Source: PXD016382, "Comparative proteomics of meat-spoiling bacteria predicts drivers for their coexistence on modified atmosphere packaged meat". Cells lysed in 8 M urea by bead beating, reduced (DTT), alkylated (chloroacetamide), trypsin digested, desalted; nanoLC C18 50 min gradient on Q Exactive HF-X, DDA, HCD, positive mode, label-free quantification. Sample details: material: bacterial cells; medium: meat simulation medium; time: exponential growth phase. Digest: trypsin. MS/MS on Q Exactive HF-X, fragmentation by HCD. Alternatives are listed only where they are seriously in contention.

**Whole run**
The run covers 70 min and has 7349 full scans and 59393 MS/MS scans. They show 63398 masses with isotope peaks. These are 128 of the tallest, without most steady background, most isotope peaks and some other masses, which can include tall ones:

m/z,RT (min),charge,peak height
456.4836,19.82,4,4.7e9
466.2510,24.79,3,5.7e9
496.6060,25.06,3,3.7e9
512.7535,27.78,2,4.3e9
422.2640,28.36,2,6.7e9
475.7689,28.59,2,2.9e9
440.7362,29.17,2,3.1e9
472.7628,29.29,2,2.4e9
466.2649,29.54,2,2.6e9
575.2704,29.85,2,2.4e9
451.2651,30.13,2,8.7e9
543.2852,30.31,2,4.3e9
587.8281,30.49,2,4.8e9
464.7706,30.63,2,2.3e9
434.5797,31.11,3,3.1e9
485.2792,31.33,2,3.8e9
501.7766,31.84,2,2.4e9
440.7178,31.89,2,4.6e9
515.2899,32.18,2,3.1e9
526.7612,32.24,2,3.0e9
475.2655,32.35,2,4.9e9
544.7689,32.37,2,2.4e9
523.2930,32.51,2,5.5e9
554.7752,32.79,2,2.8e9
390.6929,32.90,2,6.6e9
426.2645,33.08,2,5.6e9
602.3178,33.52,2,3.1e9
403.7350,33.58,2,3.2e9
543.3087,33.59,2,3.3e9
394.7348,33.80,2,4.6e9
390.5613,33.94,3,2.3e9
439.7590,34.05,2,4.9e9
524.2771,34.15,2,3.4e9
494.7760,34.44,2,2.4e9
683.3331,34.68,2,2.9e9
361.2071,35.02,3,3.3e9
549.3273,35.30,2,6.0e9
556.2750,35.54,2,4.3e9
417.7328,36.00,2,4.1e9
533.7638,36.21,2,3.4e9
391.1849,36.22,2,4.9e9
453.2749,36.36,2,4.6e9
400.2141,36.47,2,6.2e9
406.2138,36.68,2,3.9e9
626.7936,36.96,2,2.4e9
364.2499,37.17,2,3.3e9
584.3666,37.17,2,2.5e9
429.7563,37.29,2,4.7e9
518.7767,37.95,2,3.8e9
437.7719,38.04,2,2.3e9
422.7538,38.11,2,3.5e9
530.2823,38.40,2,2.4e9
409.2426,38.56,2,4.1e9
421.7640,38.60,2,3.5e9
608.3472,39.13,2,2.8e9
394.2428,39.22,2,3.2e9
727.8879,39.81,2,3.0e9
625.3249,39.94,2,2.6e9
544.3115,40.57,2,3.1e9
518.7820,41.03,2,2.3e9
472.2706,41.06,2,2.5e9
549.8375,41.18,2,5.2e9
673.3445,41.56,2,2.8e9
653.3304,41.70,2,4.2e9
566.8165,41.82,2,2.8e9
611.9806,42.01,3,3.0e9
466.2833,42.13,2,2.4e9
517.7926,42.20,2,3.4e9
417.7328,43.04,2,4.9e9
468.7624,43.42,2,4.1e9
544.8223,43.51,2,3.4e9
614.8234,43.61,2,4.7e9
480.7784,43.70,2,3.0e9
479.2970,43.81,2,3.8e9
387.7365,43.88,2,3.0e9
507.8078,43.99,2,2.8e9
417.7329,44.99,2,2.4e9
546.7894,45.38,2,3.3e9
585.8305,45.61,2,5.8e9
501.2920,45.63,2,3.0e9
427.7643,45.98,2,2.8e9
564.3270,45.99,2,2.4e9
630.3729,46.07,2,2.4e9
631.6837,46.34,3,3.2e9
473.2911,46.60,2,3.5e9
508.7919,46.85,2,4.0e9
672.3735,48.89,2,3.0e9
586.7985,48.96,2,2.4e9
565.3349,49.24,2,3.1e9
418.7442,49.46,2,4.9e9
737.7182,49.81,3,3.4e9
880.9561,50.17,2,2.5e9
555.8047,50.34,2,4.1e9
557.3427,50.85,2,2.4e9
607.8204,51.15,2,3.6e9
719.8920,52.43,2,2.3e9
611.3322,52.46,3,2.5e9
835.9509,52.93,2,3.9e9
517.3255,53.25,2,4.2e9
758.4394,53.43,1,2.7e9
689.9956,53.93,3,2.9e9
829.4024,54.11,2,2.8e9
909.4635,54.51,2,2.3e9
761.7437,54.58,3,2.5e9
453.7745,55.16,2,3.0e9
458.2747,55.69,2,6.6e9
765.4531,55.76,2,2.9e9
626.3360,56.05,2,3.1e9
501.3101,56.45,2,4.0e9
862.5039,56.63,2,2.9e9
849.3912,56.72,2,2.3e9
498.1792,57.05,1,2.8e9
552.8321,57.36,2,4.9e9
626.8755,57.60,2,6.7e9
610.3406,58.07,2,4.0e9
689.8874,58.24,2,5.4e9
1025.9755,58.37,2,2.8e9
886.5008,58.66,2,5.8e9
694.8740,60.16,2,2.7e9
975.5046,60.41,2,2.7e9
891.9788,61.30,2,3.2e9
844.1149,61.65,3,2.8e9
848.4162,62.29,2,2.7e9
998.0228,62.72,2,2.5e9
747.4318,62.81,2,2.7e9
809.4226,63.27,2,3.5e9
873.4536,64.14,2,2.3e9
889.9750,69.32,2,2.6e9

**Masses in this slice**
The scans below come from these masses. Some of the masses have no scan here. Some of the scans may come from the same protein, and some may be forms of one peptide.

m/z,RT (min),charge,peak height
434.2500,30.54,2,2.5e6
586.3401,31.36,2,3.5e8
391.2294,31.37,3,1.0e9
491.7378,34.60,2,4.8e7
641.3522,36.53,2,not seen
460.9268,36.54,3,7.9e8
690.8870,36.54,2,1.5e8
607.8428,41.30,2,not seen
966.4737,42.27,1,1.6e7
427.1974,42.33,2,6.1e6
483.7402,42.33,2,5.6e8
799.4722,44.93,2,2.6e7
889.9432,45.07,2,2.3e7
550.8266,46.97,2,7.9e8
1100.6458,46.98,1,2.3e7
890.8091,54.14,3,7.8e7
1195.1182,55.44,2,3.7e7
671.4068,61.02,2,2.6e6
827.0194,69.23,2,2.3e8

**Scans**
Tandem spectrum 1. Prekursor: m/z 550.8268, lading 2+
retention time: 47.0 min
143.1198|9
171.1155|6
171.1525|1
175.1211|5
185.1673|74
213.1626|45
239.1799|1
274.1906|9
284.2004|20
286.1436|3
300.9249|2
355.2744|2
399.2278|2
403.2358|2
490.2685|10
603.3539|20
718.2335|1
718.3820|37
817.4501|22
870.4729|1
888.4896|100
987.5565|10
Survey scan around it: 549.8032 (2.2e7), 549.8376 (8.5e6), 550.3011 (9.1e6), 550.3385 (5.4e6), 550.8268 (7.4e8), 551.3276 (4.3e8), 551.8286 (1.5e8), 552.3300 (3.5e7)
Candidate peptides:
  IVAVDLSEVR | 0.99
Annotated peaks: 888.4896 is y_8; 185.1673 is a_2; 213.1626 is b_2; 718.3820 is y_6; 817.4501 is y_7; 284.2004 is b_3; 603.3539 is y_5; 987.5565 is y_9; 490.2685 is y_4; 274.1906 is y_2; 143.1198 is internal VA-CO; 171.1155 is internal VA; 175.1211 is y_1; 286.1436 is internal AVD; 399.2278 is internal AVDL; 403.2358 is y_3; 870.4729 is y_8-H2O

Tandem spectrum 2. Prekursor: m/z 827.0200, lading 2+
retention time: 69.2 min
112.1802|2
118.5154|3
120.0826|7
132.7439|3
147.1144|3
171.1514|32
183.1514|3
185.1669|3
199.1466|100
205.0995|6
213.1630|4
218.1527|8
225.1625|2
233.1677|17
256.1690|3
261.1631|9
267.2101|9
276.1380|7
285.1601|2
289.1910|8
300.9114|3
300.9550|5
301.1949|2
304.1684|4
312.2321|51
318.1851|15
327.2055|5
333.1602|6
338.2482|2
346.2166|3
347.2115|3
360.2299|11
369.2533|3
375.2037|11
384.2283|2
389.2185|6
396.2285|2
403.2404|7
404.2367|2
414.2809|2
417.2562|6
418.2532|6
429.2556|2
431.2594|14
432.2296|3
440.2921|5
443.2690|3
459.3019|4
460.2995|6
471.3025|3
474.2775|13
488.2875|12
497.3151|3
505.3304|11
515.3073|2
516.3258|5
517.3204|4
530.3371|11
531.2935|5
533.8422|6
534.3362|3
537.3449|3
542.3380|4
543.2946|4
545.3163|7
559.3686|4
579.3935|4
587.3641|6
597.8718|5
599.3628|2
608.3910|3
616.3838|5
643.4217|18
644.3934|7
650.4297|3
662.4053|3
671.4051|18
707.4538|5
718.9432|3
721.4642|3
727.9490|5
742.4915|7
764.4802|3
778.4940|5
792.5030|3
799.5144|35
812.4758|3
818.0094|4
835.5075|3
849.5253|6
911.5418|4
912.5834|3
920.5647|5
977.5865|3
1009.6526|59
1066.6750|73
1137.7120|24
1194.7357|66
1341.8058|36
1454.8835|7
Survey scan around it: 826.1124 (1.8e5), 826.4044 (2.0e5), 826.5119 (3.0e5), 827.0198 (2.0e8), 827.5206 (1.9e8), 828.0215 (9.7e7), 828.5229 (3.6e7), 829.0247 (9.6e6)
Candidate peptides:
  VVIFGAGPIGVLVAAAAK | 0.99
Annotated peaks: 199.1466 is b_2; 1066.6750 is y_12; 1194.7357 is y_14; 1009.6526 is y_11; 312.2321 is b_3; 1341.8058 is y_15; 799.5144 is y_9; 171.1514 is a_2; 1137.7120 is y_13; 643.4217 is y_7; 671.4051 is y_15^2; 233.1677 is internal IF-CO; 318.1851 is internal IFG; 530.3371 is y_6; 360.2299 is y_4; 505.3304 is y_11^2; 261.1631 is internal IF; 289.1910 is y_3; 218.1527 is y_2; 120.0826 is immonium F; 742.4915 is y_8; 276.1380 is internal FGA; 1454.8835 is y_16; 587.3641 is b_6; 417.2562 is internal VIFG; 533.8422 is y_12^2; 333.1602 is internal FGAG; 205.0995 is internal FG; 727.9490 is y_16^2; 597.8718 is y_14^2; 516.3258 is b_5; 459.3019 is b_4; 559.3686 is a_6; 911.5418 is b_10; 213.1630 is internal VI; 818.0094 is precursor-H2O^2; 579.3935 is internal PIGVLV; 147.1144 is y_1; 369.2533 is internal GVLV; 185.1669 is internal VI-CO; 285.1601 is internal AAAA

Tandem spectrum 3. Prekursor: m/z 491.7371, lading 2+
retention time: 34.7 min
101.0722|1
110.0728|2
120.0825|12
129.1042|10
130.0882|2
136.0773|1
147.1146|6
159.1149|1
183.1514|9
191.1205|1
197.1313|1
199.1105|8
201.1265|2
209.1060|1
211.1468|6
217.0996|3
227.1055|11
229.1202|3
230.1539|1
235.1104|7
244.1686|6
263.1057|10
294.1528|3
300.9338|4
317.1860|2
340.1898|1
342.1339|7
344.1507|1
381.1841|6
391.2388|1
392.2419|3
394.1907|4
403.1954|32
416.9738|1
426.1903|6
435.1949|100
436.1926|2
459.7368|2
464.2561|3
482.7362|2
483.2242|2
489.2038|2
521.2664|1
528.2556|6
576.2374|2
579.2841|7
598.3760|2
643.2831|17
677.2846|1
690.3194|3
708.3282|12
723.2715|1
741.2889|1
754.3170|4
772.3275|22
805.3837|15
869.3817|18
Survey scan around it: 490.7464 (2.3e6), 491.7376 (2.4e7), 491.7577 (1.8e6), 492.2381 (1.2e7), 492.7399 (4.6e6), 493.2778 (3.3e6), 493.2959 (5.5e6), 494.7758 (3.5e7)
Candidate peptides:
  LPEDFSM(ox)K | 0.99
Annotated peaks: 435.1949 is y_7^2; 403.1954 is y_7-CH4SO^2; 772.3275 is y_6; 869.3817 is y_7; 643.2831 is y_5; 805.3837 is y_7-CH4SO; 708.3282 is y_6-CH4SO; 120.0825 is immonium F; 227.1055 is internal PE; 129.1042 is y_1-H2O; 263.1057 is internal DF; 183.1514 is a_2; 199.1105 is internal PE-CO; 579.2841 is y_5-CH4SO; 342.1339 is internal PED; 235.1104 is internal FS; 211.1468 is b_2; 147.1146 is y_1; 426.1903 is y_7-H2O^2; 528.2556 is y_4; 381.1841 is y_3; 754.3170 is y_6-H2O; 294.1528 is y_2; 464.2561 is y_4-CH4SO; 217.0996 is internal FS-H2O; 130.0882 is y_1-NH3; 489.2038 is internal PEDF; 483.2242 is precursor-NH3^2; 459.7368 is precursor-CH4SO^2; 482.7362 is precursor-H2O^2; 576.2374 is internal PEDFS; 317.1860 is y_3-CH4SO; 230.1539 is y_2-CH4SO; 340.1898 is b_3; 723.2715 is internal PEDFSM(ox)

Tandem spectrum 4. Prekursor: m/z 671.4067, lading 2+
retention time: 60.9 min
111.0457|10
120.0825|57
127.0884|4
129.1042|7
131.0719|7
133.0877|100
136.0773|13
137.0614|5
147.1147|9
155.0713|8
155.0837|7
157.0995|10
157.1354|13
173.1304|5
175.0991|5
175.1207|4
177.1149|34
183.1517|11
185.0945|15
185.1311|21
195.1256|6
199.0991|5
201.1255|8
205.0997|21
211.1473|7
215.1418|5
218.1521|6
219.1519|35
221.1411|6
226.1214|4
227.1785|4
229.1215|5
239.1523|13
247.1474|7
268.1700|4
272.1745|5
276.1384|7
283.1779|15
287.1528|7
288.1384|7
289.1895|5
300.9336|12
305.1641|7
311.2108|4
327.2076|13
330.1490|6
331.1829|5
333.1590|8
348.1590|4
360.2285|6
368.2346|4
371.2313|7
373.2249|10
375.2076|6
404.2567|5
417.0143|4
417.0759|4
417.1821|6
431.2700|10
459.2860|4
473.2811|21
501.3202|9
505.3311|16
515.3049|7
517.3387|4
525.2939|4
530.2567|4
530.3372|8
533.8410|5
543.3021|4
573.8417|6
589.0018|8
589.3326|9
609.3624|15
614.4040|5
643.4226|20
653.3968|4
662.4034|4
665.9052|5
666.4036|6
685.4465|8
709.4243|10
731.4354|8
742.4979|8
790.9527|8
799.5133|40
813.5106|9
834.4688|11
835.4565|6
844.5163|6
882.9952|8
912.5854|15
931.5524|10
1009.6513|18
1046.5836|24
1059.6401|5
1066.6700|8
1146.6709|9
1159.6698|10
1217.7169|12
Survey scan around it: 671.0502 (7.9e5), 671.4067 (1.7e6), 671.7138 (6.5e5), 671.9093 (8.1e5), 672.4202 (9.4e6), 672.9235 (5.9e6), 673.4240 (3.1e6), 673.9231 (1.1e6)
Relative to scan 2, the neutral mass is about 311.23 Da lighter. Shared peaks include scan 2's y_6, y_7, y_8, y_9, y_11, y_11^2, y_12 and y_12^2. Shifted by that mass: that scan's b_5 to 205.0997 (b_2 here), b_6 to 276.1384 (b_3 here).
Candidate peptides:
  FGAGPIGVLVAAAAK | 0.99
Annotated peaks: 120.0825 is immonium F; 799.5133 is y_9; 205.0997 is b_2; 643.4226 is y_7; 1009.6513 is y_11; 505.3311 is y_11^2; 431.2700 is y_5; 147.1147 is y_1; 742.4979 is y_8; 333.1590 is b_4; 201.1255 is y_2-NH3; 530.3372 is y_6; 1066.6700 is y_12; 129.1042 is y_1-H2O; 515.3049 is a_6; 305.1641 is a_4; 276.1384 is b_3; 218.1521 is y_2; 360.2285 is y_4; 289.1895 is y_3; 533.8410 is y_12^2; 226.1214 is internal AGP; 268.1700 is internal GPI; 543.3021 is b_6; 662.4034 is precursor-H2O^2; 525.2939 is b_6-H2O

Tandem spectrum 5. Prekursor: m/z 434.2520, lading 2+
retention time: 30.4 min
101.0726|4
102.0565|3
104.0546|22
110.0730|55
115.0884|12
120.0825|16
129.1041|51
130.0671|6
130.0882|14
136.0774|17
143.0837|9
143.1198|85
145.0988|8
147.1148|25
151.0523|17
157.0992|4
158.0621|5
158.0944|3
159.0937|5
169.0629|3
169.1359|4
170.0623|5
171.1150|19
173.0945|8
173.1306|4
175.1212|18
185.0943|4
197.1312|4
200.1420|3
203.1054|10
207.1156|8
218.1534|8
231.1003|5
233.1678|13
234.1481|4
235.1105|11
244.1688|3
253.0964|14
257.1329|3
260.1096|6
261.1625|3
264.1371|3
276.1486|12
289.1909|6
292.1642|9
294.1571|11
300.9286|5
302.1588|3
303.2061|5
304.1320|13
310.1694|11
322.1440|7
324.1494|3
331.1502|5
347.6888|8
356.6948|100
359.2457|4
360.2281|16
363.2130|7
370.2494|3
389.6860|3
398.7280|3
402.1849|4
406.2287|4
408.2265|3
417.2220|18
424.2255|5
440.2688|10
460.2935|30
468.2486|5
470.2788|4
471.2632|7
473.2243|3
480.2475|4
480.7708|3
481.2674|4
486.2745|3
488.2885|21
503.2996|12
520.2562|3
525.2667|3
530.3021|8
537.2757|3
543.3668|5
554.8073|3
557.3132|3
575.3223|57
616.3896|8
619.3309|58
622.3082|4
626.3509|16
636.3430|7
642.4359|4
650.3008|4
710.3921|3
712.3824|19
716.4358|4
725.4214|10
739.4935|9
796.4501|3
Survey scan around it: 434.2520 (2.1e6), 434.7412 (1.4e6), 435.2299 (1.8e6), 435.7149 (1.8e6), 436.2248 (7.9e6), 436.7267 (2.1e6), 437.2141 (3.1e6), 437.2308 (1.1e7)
Candidate peptides:
  AAVWHGVK | 0.99
Annotated peaks: 110.0730 is immonium H; 129.1041 is y_1-H2O; 147.1148 is y_1; 626.3509 is y_5; 130.0882 is y_1-NH3; 115.0884 is a_2; 440.2688 is y_4; 725.4214 is y_6; 143.0837 is b_2; 363.2130 is y_6^2; 303.2061 is y_3; 159.0937 is immonium W; 622.3082 is b_6; 796.4501 is y_7; 398.7280 is y_7^2

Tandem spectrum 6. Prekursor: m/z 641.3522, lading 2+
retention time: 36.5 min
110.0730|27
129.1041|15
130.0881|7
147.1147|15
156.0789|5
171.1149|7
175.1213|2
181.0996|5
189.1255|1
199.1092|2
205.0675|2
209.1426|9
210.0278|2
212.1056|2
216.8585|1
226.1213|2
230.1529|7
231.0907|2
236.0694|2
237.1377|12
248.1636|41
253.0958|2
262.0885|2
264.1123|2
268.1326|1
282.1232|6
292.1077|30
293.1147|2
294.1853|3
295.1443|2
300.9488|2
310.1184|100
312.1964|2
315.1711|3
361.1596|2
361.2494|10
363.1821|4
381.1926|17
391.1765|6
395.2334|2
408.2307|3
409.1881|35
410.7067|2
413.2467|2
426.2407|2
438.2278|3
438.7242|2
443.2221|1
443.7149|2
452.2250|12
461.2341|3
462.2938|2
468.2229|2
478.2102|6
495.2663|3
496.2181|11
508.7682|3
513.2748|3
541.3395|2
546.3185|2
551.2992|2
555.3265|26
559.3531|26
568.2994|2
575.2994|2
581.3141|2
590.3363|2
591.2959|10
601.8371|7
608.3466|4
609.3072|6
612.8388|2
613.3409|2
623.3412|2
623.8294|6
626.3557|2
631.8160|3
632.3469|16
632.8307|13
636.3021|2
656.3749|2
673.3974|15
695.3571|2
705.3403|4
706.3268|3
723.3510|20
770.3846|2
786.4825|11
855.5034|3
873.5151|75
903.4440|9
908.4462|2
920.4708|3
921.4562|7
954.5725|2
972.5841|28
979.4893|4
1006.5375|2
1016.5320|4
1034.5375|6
Candidate peptides:
  GDHVSINPTITK | 0.99
Annotated peaks: 310.1184 is b_3; 873.5151 is y_8; 248.1636 is y_2; 409.1881 is b_4; 292.1077 is b_3-H2O; 972.5841 is y_9; 110.0730 is immonium H; 555.3265 is y_10^2; 559.3531 is y_5; 723.3510 is b_7; 381.1926 is a_4; 632.3469 is precursor-H2O^2; 673.3974 is y_6; 147.1147 is y_1; 129.1041 is y_1-H2O; 237.1377 is internal HV; 452.2250 is b_9-H2O^2; 496.2181 is b_5; 786.4825 is y_7; 361.2494 is y_3; 591.2959 is b_6-H2O; 209.1426 is internal HV-CO; 903.4440 is b_9-H2O; 130.0881 is y_1-NH3; 230.1529 is y_2-H2O; 921.4562 is b_9; 171.1149 is internal PT-CO; 609.3072 is b_6; 391.1765 is b_4-H2O; 282.1232 is a_3; 478.2102 is b_5-H2O; 1034.5375 is b_10; 181.0996 is internal PT-H2O; 1016.5320 is b_10-H2O; 705.3403 is b_7-H2O; 461.2341 is b_9^2; 294.1853 is internal PTI-H2O; 855.5034 is y_8-H2O; 315.1711 is internal SIN; 508.7682 is b_10-H2O^2; 706.3268 is b_7-NH3; 410.7067 is b_8^2; 413.2467 is internal PTIT; 541.3395 is y_5-H2O; 199.1092 is internal PT; 462.2938 is y_4; 568.2994 is b_11^2; 426.2407 is internal INPT; 613.3409 is y_11^2 13C; 695.3571 is a_7; 581.3141 is a_6; 312.1964 is internal PTI; 253.0958 is internal DH; 612.8388 is y_11^2; 468.2229 is a_5; 656.3749 is y_6-NH3; 1006.5375 is a_10; 546.3185 is y_10-H2O^2; 954.5725 is y_9-H2O; 212.1056 is internal NP

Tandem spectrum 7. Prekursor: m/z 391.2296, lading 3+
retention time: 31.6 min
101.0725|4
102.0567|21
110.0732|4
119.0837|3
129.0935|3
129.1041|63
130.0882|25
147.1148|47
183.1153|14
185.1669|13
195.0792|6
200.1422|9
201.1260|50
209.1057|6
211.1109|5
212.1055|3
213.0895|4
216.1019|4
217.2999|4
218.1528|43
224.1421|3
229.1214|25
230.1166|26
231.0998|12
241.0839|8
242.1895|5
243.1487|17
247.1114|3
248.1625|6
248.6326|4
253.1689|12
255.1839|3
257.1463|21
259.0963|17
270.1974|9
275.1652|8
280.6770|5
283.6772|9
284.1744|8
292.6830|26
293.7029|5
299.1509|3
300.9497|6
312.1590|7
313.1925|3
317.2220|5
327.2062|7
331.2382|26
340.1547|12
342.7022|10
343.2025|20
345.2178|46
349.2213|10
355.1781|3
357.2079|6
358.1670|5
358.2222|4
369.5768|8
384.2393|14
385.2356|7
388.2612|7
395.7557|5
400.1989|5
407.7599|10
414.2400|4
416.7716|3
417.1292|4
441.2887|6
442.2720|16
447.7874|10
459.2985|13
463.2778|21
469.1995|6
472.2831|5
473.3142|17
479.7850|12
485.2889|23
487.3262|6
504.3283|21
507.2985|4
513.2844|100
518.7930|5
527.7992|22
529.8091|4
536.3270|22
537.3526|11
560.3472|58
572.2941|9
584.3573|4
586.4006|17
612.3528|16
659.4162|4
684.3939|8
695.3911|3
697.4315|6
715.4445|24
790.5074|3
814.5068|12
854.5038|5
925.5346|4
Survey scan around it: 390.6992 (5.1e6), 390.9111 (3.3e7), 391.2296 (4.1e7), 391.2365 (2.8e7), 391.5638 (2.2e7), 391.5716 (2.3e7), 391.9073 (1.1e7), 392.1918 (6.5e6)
Candidate peptides:
  VEEVELKPTK | 0.99
Annotated peaks: 513.2844 is b_9^2; 129.1041 is y_1-H2O; 201.1260 is a_2; 147.1148 is y_1; 345.2178 is y_3; 229.1214 is b_2; 130.0882 is y_1-NH3; 715.4445 is y_6; 527.7992 is y_9-H2O^2; 102.0567 is immonium E; 463.2778 is y_8-H2O^2; 473.3142 is y_4; 586.4006 is y_5; 340.1547 is b_3-H2O; 814.5068 is y_7; 407.7599 is y_7^2; 349.2213 is y_6-H2O^2; 327.2062 is y_3-H2O; 697.4315 is y_6-H2O; 248.1625 is y_2; 472.2831 is y_8^2; 358.1670 is b_3; 293.7029 is y_5^2; 211.1109 is b_2-H2O; 358.2222 is y_6^2
Likely interfering peptide: VLRPAM(ox)VAVAK (3+), giving 218.1528 is y_2; 317.2220 is y_3; 388.2612 is y_4; 684.3939 is b_6; 854.5038 is b_8

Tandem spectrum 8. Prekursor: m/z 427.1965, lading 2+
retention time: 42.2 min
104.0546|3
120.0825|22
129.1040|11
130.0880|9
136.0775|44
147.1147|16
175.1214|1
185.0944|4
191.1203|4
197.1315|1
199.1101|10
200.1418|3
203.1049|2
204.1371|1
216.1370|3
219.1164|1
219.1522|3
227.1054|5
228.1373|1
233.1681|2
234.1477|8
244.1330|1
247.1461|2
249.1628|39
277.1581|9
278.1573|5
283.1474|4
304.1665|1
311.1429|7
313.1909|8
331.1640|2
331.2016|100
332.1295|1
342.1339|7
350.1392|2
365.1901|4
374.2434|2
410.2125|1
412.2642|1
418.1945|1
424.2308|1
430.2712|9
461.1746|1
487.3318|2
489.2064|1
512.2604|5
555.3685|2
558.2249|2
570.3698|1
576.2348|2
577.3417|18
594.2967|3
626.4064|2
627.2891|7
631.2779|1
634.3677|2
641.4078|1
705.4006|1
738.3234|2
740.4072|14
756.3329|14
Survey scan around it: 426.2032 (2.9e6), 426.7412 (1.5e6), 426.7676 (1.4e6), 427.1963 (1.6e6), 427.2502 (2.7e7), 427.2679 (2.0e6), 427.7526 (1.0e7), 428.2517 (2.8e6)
Candidate peptides:
  PEDFSMK | 0.99
Annotated peaks: 120.0825 is immonium F; 147.1147 is y_1; 756.3329 is y_6; 129.1040 is y_1-H2O; 199.1101 is a_2; 130.0880 is y_1-NH3; 627.2891 is y_5; 342.1339 is b_3; 512.2604 is y_4; 278.1573 is y_2; 227.1054 is b_2; 365.1901 is y_3; 104.0546 is immonium M; 738.3234 is y_6-H2O; 576.2348 is b_5; 350.1392 is internal DFS; 558.2249 is b_5-H2O; 489.2064 is b_4; 332.1295 is internal DFS-H2O; 418.1945 is precursor-H2O^2

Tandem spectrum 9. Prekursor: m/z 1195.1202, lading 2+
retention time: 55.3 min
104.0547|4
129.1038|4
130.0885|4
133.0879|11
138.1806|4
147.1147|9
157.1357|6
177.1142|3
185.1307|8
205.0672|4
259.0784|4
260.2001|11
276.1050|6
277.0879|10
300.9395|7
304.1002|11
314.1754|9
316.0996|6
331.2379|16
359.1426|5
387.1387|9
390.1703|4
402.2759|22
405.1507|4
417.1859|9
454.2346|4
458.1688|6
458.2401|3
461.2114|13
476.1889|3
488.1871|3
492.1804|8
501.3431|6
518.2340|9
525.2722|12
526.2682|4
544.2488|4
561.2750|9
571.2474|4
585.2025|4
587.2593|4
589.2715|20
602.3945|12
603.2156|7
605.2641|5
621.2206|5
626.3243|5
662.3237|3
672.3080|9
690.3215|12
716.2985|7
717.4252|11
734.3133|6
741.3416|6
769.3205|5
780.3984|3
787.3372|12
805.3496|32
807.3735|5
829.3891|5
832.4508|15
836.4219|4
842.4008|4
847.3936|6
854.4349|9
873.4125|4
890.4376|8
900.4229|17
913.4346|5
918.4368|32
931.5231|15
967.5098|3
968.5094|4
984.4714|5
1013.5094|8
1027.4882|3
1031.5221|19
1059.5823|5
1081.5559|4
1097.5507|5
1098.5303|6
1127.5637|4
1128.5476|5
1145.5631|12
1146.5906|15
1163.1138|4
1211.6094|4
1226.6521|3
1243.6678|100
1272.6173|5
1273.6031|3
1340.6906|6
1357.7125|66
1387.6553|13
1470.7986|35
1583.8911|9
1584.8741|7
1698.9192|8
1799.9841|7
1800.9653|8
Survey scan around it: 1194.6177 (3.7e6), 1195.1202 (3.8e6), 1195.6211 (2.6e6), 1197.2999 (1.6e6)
Candidate peptides:
  ALEM(ox)GATDIINPSQVDDTVAAIK selected as M+1 | 0.99
Annotated peaks: 1243.6678 is y_12; 1357.7125 is y_13; 1470.7986 is y_14; 805.3496 is b_8; 918.4368 is b_9; 402.2759 is y_4; 589.2715 is b_6; 1031.5221 is b_10; 900.4229 is b_9-H2O; 331.2379 is y_3; 832.4508 is y_8; 931.5231 is y_9; 461.2114 is b_4; 602.3945 is y_6; 1145.5631 is b_11; 525.2722 is b_6-CH4SO; 690.3215 is b_7; 787.3372 is b_8-H2O; 717.4252 is y_7; 260.2001 is y_2; 277.0879 is internal EM(ox); 147.1147 is y_1; 314.1754 is b_3; 672.3080 is b_7-H2O; 518.2340 is b_5; 854.4349 is b_9-CH4SO; 1583.8911 is y_15; 561.2750 is a_6; 185.1307 is b_2; 1013.5094 is b_10-H2O; 1698.9192 is y_16; 890.4376 is a_9; 157.1357 is a_2; 276.1050 is internal M(ox)GA; 1340.6906 is y_13-NH3; 501.3431 is y_5; 1059.5823 is y_10; 1128.5476 is b_11-NH3; 626.3243 is b_7-CH4SO; 405.1507 is internal EM(ox)GA; 129.1038 is y_1-H2O; 104.0547 is immonium M; 130.0885 is y_1-NH3; 205.0672 is internal M(ox)G; 1127.5637 is b_11-H2O; 259.0784 is internal EM(ox)-H2O; 454.2346 is b_5-CH4SO; 1226.6521 is y_12-NH3; 662.3237 is a_7

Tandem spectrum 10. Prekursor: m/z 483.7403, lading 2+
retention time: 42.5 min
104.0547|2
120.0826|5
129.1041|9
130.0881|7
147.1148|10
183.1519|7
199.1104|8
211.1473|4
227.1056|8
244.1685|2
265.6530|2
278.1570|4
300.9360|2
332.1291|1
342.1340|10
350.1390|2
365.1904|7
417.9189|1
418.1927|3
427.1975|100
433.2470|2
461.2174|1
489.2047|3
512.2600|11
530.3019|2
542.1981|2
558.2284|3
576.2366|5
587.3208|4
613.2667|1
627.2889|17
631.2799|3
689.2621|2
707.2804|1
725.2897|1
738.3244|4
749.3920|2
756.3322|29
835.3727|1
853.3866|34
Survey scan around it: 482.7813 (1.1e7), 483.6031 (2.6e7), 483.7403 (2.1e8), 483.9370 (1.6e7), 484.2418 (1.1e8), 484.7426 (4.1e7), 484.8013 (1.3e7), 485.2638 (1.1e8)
Against scan 3, this peptide measures about 15.99 Da lighter. Shared peaks include that scan's b_2 and y_1. Shifted by that mass: scan 3's y_2 to 278.1570, y_3 to 365.1904, y_4 to 512.2600, y_5 to 627.2889, y_6 to 756.3322.
Candidate peptides:
  LPEDFSMK | 0.99
Annotated peaks: 427.1975 is y_7^2; 853.3866 is y_7; 756.3322 is y_6; 627.2889 is y_5; 512.2600 is y_4; 147.1148 is y_1; 342.1340 is internal PED; 129.1041 is y_1-H2O; 199.1104 is internal PE-CO; 227.1056 is internal PE; 365.1904 is y_3; 183.1519 is a_2; 130.0881 is y_1-NH3; 120.0826 is immonium F; 576.2366 is internal PEDFS; 278.1570 is y_2; 738.3244 is y_6-H2O; 211.1473 is b_2; 418.1927 is y_7-H2O^2; 489.2047 is internal PEDF; 104.0547 is immonium M; 350.1390 is internal DFS; 707.2804 is internal PEDFSM; 835.3727 is y_7-H2O; 332.1291 is internal DFS-H2O

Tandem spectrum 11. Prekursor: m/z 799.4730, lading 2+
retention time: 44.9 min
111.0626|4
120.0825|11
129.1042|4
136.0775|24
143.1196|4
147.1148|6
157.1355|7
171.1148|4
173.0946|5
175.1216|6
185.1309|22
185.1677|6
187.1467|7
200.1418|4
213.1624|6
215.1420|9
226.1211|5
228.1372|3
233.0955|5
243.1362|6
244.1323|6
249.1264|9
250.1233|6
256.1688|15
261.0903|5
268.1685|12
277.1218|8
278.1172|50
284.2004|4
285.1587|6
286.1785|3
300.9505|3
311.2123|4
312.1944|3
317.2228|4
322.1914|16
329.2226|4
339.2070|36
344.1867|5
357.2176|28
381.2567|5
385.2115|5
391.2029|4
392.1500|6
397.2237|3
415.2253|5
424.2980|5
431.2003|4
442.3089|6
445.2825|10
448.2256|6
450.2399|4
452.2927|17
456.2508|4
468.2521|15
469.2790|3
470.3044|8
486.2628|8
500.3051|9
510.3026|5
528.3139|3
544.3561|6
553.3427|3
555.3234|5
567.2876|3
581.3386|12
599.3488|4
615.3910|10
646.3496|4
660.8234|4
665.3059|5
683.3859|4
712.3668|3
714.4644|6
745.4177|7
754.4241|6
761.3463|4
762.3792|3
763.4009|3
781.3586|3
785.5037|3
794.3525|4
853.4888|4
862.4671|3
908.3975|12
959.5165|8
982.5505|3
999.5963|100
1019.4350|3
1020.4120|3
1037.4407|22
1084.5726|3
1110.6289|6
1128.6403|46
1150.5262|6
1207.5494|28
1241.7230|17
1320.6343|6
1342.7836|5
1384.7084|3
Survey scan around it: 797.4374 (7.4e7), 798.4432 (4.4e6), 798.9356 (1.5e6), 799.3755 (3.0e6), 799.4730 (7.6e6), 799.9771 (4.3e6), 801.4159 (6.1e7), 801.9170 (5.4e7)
Candidate peptides:
  LAATIEP(ox)TAVAVQAVK | 0.75
  other | 0.25
Annotated peaks: 999.5963 is y_10; 1128.6403 is y_11; 339.2070 is b_4-H2O; 357.2176 is b_4; 185.1309 is b_2; 1241.7230 is y_12; 452.2927 is b_5-H2O; 256.1688 is b_3; 581.3386 is b_6-H2O; 268.1685 is internal ATI-H2O; 445.2825 is y_4; 615.3910 is y_6; 500.3051 is y_10^2; 215.1420 is internal TI; 470.3044 is b_5; 157.1355 is a_2; 187.1467 is internal TI-CO; 243.1362 is internal IE; 442.3089 is a_5; 1110.6289 is y_11-H2O; 244.1323 is internal AAT; 544.3561 is y_5; 147.1148 is y_1; 714.4644 is y_7; 226.1211 is internal AAT-H2O; 173.0946 is internal AT; 415.2253 is internal ATIE; 555.3234 is internal P(ox)TAVAV; 344.1867 is internal TIE; 385.2115 is internal P(ox)TAV; 1342.7836 is y_13; 200.1418 is internal VQ-CO; 143.1196 is internal AV-CO; 329.2226 is a_4; 171.1148 is internal AV; 599.3488 is b_6; 456.2508 is internal P(ox)TAVA; 129.1042 is y_1-H2O; 317.2228 is y_3; 286.1785 is internal ATI; 228.1372 is internal VQ; 785.5037 is y_8

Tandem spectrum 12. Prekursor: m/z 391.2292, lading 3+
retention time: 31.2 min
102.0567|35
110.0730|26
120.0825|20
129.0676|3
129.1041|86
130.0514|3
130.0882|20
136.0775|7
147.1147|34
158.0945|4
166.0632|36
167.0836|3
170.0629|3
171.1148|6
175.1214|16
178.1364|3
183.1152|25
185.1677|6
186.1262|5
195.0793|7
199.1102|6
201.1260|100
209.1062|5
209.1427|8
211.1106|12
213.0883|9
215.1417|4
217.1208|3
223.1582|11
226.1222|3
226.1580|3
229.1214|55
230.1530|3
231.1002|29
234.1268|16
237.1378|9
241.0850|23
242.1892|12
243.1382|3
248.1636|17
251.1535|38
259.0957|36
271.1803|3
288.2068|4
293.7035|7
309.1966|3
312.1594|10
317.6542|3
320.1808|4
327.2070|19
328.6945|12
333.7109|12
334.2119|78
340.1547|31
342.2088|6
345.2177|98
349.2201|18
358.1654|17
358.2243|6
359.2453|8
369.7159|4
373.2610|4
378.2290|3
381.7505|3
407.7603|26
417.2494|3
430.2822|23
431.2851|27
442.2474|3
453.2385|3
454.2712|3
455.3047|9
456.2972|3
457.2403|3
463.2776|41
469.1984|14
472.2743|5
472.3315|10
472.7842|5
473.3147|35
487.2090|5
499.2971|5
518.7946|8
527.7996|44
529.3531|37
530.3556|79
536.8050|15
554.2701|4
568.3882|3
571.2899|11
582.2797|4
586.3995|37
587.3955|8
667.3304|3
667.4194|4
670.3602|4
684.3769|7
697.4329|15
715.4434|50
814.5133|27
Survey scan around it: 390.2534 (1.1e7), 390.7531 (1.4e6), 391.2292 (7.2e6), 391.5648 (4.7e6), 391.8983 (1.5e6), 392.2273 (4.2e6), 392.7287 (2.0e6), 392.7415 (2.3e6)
Same precursor as scan 7 and at about the same time. Recurring here: scan 7's y_3, y_4, y_5, y_5^2, y_6, y_6^2, y_7 and y_7^2.
Candidate peptides:
  VEEVELKPTK | 0.99
Annotated peaks: 201.1260 is a_2; 345.2177 is y_3; 129.1041 is y_1-H2O; 229.1214 is b_2; 715.4434 is y_6; 527.7996 is y_9-H2O^2; 463.2776 is y_8-H2O^2; 586.3995 is y_5; 259.0957 is internal EE; 102.0567 is immonium E; 473.3147 is y_4; 147.1147 is y_1; 340.1547 is b_3-H2O; 231.1002 is internal EE-CO; 814.5133 is y_7; 407.7603 is y_7^2; 241.0850 is internal EE-H2O; 130.0882 is y_1-NH3; 327.2070 is y_3-H2O; 349.2201 is y_6-H2O^2; 358.1654 is b_3; 248.1636 is y_2; 697.4329 is y_6-H2O; 536.8050 is y_9^2; 242.1892 is internal LK; 211.1106 is b_2-H2O; 455.3047 is y_4-H2O; 293.7035 is y_5^2; 358.2243 is y_6^2; 342.2088 is internal VEL; 199.1102 is internal PT; 171.1148 is internal PT-CO; 487.2090 is internal EEVE; 215.1417 is internal EL-CO; 230.1530 is y_2-H2O; 243.1382 is internal EL; 568.3882 is y_5-H2O; 226.1580 is internal KP

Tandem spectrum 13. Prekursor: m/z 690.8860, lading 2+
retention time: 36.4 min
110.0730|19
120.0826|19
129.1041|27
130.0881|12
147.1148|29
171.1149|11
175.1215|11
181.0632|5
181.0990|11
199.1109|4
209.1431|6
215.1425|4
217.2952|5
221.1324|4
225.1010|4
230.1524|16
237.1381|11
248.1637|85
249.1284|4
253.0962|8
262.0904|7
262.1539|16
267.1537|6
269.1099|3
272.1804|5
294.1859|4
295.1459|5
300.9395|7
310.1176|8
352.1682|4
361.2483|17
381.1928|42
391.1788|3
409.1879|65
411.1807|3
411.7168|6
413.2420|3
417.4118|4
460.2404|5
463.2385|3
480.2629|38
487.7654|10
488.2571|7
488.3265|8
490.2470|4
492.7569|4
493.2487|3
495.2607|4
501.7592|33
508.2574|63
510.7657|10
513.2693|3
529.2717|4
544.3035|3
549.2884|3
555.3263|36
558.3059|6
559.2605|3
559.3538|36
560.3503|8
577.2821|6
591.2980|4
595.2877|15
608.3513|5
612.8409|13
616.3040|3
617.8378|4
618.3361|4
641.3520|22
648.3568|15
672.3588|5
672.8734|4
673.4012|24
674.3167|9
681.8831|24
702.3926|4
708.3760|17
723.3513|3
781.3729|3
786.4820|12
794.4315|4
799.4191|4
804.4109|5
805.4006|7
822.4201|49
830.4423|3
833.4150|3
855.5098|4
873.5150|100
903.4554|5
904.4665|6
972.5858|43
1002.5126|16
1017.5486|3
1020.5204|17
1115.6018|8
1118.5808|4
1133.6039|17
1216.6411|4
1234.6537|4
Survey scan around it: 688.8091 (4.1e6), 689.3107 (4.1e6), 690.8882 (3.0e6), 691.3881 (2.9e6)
Against scan 6, this peptide measures about 99.07 Da heavier. The peaks in common include scan 6's y_3, y_5, y_6, y_7, y_8, y_9, y_10^2 and y_11^2. Moved by the same mass: scan 6's b_3 to 409.1879 (b_4 here), b_4 to 508.2574 (b_5 here), b_5 to 595.2877 (b_6 here), b_6 to 708.3760 (b_7 here), b_7 to 822.4201 (b_8 here).
Candidate peptides:
  VGDHVSINPTITK | 0.99
Annotated peaks: 873.5150 is y_8; 248.1637 is y_2; 409.1879 is b_4; 508.2574 is b_5; 822.4201 is b_8; 972.5858 is y_9; 381.1928 is a_4; 480.2629 is a_5; 555.3263 is y_10^2; 559.3538 is y_5; 501.7592 is b_10-H2O^2; 147.1148 is y_1; 129.1041 is a_2; 673.4012 is y_6; 681.8831 is precursor-H2O^2; 641.3520 is y_12^2; 110.0730 is immonium H; 361.2483 is y_3; 708.3760 is b_7; 1133.6039 is b_11; 1020.5204 is b_10; 1002.5126 is b_10-H2O; 230.1524 is y_2-H2O; 595.2877 is b_6; 612.8409 is y_11^2; 130.0881 is y_1-NH3; 786.4820 is y_7; 237.1381 is internal HV; 171.1149 is internal PT-CO; 181.0990 is internal PT-H2O; 510.7657 is b_10^2; 1115.6018 is b_11-H2O; 253.0962 is internal DH; 310.1176 is internal GDH; 805.4006 is b_8-NH3; 558.3059 is b_11-H2O^2; 411.7168 is b_8^2; 209.1431 is internal HV-CO; 577.2821 is b_6-H2O; 460.2404 is b_9^2; 804.4109 is b_8-H2O; 215.1425 is internal TI; 352.1682 is internal DHV; 199.1109 is internal PT; 1216.6411 is b_12-H2O; 618.3361 is b_12^2 13C; 225.1010 is internal DH-CO; 855.5098 is y_8-H2O; 617.8378 is b_12^2; 1234.6537 is b_12; 490.2470 is b_5-H2O; 391.1788 is b_4-H2O; 413.2420 is internal PTIT

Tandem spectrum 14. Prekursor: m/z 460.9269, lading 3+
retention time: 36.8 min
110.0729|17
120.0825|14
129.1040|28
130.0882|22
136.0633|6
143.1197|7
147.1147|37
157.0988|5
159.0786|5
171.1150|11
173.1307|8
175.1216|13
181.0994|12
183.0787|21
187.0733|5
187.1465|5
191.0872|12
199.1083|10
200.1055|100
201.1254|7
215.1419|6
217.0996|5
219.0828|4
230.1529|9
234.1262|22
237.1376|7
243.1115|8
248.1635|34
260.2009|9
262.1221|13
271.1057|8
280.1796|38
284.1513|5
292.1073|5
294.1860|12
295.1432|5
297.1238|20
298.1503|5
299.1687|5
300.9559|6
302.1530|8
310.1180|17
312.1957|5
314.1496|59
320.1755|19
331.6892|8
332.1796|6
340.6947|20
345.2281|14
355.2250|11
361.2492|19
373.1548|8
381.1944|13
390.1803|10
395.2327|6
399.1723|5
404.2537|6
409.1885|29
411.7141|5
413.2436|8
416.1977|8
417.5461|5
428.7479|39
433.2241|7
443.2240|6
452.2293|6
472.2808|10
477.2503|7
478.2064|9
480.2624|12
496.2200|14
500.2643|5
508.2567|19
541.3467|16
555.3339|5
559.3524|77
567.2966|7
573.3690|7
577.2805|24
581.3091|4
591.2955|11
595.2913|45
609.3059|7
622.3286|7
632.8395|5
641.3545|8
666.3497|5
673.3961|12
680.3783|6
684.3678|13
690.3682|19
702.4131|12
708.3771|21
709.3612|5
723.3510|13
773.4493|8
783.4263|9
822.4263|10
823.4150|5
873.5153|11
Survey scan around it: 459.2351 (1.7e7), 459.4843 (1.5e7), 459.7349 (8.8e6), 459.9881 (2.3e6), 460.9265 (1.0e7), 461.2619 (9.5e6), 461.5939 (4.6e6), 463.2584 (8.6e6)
The same neutral mass as scan 13, at another charge and at about the same time. Recurring here: scan 13's b_8^2, y_1, y_2, y_3, y_5, y_6, y_8 and y_12^2.
Candidate peptides:
  VGDHVSINPTITK | 0.99
Annotated peaks: 559.3524 is y_5; 595.2913 is b_6; 428.7479 is y_8-NH3^2; 280.1796 is y_5^2; 147.1147 is y_1; 248.1635 is y_2; 409.1885 is b_4; 129.1040 is a_2; 577.2805 is b_6-H2O; 130.0882 is y_1-NH3; 708.3771 is b_7; 361.2492 is y_3; 508.2567 is b_5; 690.3682 is b_7-H2O; 310.1180 is internal GDH; 110.0729 is immonium H; 541.3467 is y_5-H2O; 381.1944 is a_4; 181.0994 is internal PT-H2O; 480.2624 is a_5; 673.3961 is y_6; 294.1860 is internal PTI-H2O; 171.1150 is internal PT-CO; 873.5153 is y_8; 199.1083 is internal PT; 822.4263 is b_8; 230.1529 is y_2-H2O; 641.3545 is y_12^2; 173.1307 is internal SI-CO; 413.2436 is internal PTIT; 201.1254 is internal SI; 567.2966 is a_6; 237.1376 is internal HV; 680.3783 is a_7; 215.1419 is internal TI; 312.1957 is internal PTI; 411.7141 is b_8^2; 157.0988 is b_2; 187.1465 is internal TI-CO; 298.1503 is b_6^2; 632.8395 is y_12-NH3^2

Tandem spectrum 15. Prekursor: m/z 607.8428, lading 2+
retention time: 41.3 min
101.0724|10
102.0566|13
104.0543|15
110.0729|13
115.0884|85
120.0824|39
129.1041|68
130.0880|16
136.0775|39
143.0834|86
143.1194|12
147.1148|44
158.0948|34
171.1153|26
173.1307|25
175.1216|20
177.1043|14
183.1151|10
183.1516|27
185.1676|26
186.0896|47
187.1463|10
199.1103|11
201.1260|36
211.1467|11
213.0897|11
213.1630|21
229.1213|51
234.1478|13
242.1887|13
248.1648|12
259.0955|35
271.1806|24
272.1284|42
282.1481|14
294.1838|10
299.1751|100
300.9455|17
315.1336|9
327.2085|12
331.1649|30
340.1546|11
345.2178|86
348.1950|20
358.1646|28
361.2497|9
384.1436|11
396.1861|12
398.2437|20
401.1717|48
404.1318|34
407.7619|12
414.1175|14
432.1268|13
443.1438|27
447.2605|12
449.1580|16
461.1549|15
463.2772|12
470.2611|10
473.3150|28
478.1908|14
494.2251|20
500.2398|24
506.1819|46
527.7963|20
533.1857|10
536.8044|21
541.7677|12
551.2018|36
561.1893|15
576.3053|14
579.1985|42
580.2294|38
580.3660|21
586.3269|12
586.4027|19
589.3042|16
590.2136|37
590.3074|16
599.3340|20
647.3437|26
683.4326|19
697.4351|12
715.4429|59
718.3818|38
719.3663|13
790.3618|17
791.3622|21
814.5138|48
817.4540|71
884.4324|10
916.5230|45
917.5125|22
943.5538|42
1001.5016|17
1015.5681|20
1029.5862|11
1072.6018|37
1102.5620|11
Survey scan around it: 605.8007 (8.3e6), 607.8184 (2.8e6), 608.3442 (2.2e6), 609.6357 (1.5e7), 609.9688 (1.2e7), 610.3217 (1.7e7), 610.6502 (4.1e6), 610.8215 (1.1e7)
Against scan 7, this peptide measures about 43.00 Da heavier. Shared peaks include that scan's y_1, y_2, y_3, y_4, y_5, y_6, y_7 and y_7^2. Shifted by that mass: scan 7's b_2 to 272.1284, b_3 to 401.1717.
Candidate peptides:
  (carb)-VEEVELKPTK | 0.90
Annotated peaks: 345.2178 is y_3; 143.0834 is b_1; 115.0884 is a_1; 129.1041 is y_1-H2O; 715.4429 is y_6; 401.1717 is b_3; 814.5138 is y_7; 147.1148 is y_1; 943.5538 is y_8; 272.1284 is b_2; 1072.6018 is y_9; 473.3150 is y_4; 358.1646 is internal EEV; 500.2398 is b_4; 536.8044 is y_9^2; 599.3340 is precursor-NH3^2; 527.7963 is y_9-H2O^2; 586.4027 is y_5; 130.0880 is y_1-NH3; 102.0566 is immonium E; 407.7619 is y_7^2; 697.4351 is y_6-H2O; 463.2772 is y_8-H2O^2; 327.2085 is y_3-H2O; 248.1648 is y_2; 340.1546 is internal EEV-H2O

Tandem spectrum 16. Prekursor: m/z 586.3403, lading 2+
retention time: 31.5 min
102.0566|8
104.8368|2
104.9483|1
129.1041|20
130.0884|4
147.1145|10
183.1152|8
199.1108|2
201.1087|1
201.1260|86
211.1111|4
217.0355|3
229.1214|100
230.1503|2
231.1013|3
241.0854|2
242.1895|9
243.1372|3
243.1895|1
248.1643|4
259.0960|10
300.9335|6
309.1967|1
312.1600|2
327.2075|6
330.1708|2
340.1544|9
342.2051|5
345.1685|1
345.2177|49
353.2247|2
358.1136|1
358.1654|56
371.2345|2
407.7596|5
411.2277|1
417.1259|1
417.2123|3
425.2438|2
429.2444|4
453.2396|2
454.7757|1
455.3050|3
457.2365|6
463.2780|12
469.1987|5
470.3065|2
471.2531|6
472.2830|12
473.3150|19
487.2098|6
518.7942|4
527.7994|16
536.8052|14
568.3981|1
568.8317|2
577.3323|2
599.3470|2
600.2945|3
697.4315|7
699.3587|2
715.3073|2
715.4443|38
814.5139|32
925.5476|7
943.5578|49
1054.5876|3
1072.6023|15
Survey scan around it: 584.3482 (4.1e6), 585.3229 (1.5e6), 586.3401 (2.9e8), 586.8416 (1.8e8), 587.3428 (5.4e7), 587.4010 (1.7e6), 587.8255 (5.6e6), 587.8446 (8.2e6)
The same neutral mass as scan 12, in a different charge state and at about the same time. The peaks in common include scan 12's y_1, y_2, y_3, y_4, y_6, y_7, y_7^2 and y_9^2.
Candidate peptides:
  VEEVELKPTK | 0.99
Annotated peaks: 229.1214 is b_2; 201.1260 is a_2; 358.1654 is b_3; 345.2177 is y_3; 943.5578 is y_8; 715.4443 is y_6; 814.5139 is y_7; 129.1041 is y_1-H2O; 473.3150 is y_4; 527.7994 is y_9-H2O^2; 1072.6023 is y_9; 536.8052 is y_9^2; 463.2780 is y_8-H2O^2; 472.2830 is y_8^2; 147.1145 is y_1; 259.0960 is internal EE; 242.1895 is internal LK; 340.1544 is b_3-H2O; 102.0566 is immonium E; 925.5476 is y_8-H2O; 697.4315 is y_6-H2O; 487.2098 is internal EEVE; 471.2531 is internal EVEL; 457.2365 is b_4; 327.2075 is y_3-H2O; 407.7596 is y_7^2; 342.2051 is internal VEL; 211.1111 is b_2-H2O; 130.0884 is y_1-NH3; 248.1643 is y_2; 455.3050 is y_4-H2O; 231.1013 is internal EE-CO; 243.1372 is internal EL; 1054.5876 is y_9-H2O; 241.0854 is internal EE-H2O; 699.3587 is b_6; 330.1708 is a_3; 371.2345 is internal ELK; 470.3065 is internal VELK; 199.1108 is internal PT; 230.1503 is y_2-H2O; 353.2247 is internal ELK-H2O; 577.3323 is precursor-H2O^2

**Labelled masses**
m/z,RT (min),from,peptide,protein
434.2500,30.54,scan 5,AAVWHGVK,"2,3-butanediol dehydrogenase (A0A9Q3SY21)"
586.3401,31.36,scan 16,VEEVELKPTK,"2,3-butanediol dehydrogenase (A0A9Q3SY21)"
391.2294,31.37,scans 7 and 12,VEEVELKPTK,"2,3-butanediol dehydrogenase (A0A9Q3SY21)"
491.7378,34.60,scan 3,LPEDFSM(ox)K,"2,3-butanediol dehydrogenase (A0A9Q3SY21)"
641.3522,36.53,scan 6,GDHVSINPTITK,"2,3-butanediol dehydrogenase (A0A9Q3SY21)"
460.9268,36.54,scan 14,VGDHVSINPTITK,"2,3-butanediol dehydrogenase (A0A9Q3SY21)"
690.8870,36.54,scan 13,VGDHVSINPTITK,"2,3-butanediol dehydrogenase (A0A9Q3SY21)"
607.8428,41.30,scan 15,(carb)-VEEVELKPTK,"2,3-butanediol dehydrogenase (A0A9Q3SY21)"
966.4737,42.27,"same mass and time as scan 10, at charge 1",LPEDFSMK,"2,3-butanediol dehydrogenase (A0A9Q3SY21)"
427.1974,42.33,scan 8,PEDFSMK,"2,3-butanediol dehydrogenase (A0A9Q3SY21)"
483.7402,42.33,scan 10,LPEDFSMK,"2,3-butanediol dehydrogenase (A0A9Q3SY21)"
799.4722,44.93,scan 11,LAATIEP(ox)TAVAVQAVK (uncertain),"2,3-butanediol dehydrogenase (A0A9Q3SY21), if the peptide is right"
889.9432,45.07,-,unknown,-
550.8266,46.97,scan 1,IVAVDLSEVR,"2,3-butanediol dehydrogenase (A0A9Q3SY21)"
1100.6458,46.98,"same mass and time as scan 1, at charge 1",IVAVDLSEVR,"2,3-butanediol dehydrogenase (A0A9Q3SY21)"
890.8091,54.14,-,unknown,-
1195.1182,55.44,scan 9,ALEM(ox)GATDIINPSQVDDTVAAIK selected as M+1,"2,3-butanediol dehydrogenase (A0A9Q3SY21)"
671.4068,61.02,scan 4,FGAGPIGVLVAAAAK,"2,3-butanediol dehydrogenase (A0A9Q3SY21)"
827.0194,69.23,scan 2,VVIFGAGPIGVLVAAAAK,"2,3-butanediol dehydrogenase (A0A9Q3SY21)"

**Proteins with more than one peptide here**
- Scans 1, 2, 3, 4, 5, 6, 7, 8, 9, 10, 12, 13, 14, 15 and 16: 10 peptides of 2,3-butanediol dehydrogenase (C122C_1779, A0A9Q3SY21). These scans cover residues 3-10, 14-23, 88-100, 138-145, 171-188, 195-204 and 208-230 of its 348 residues. Scan 11 may belong here too.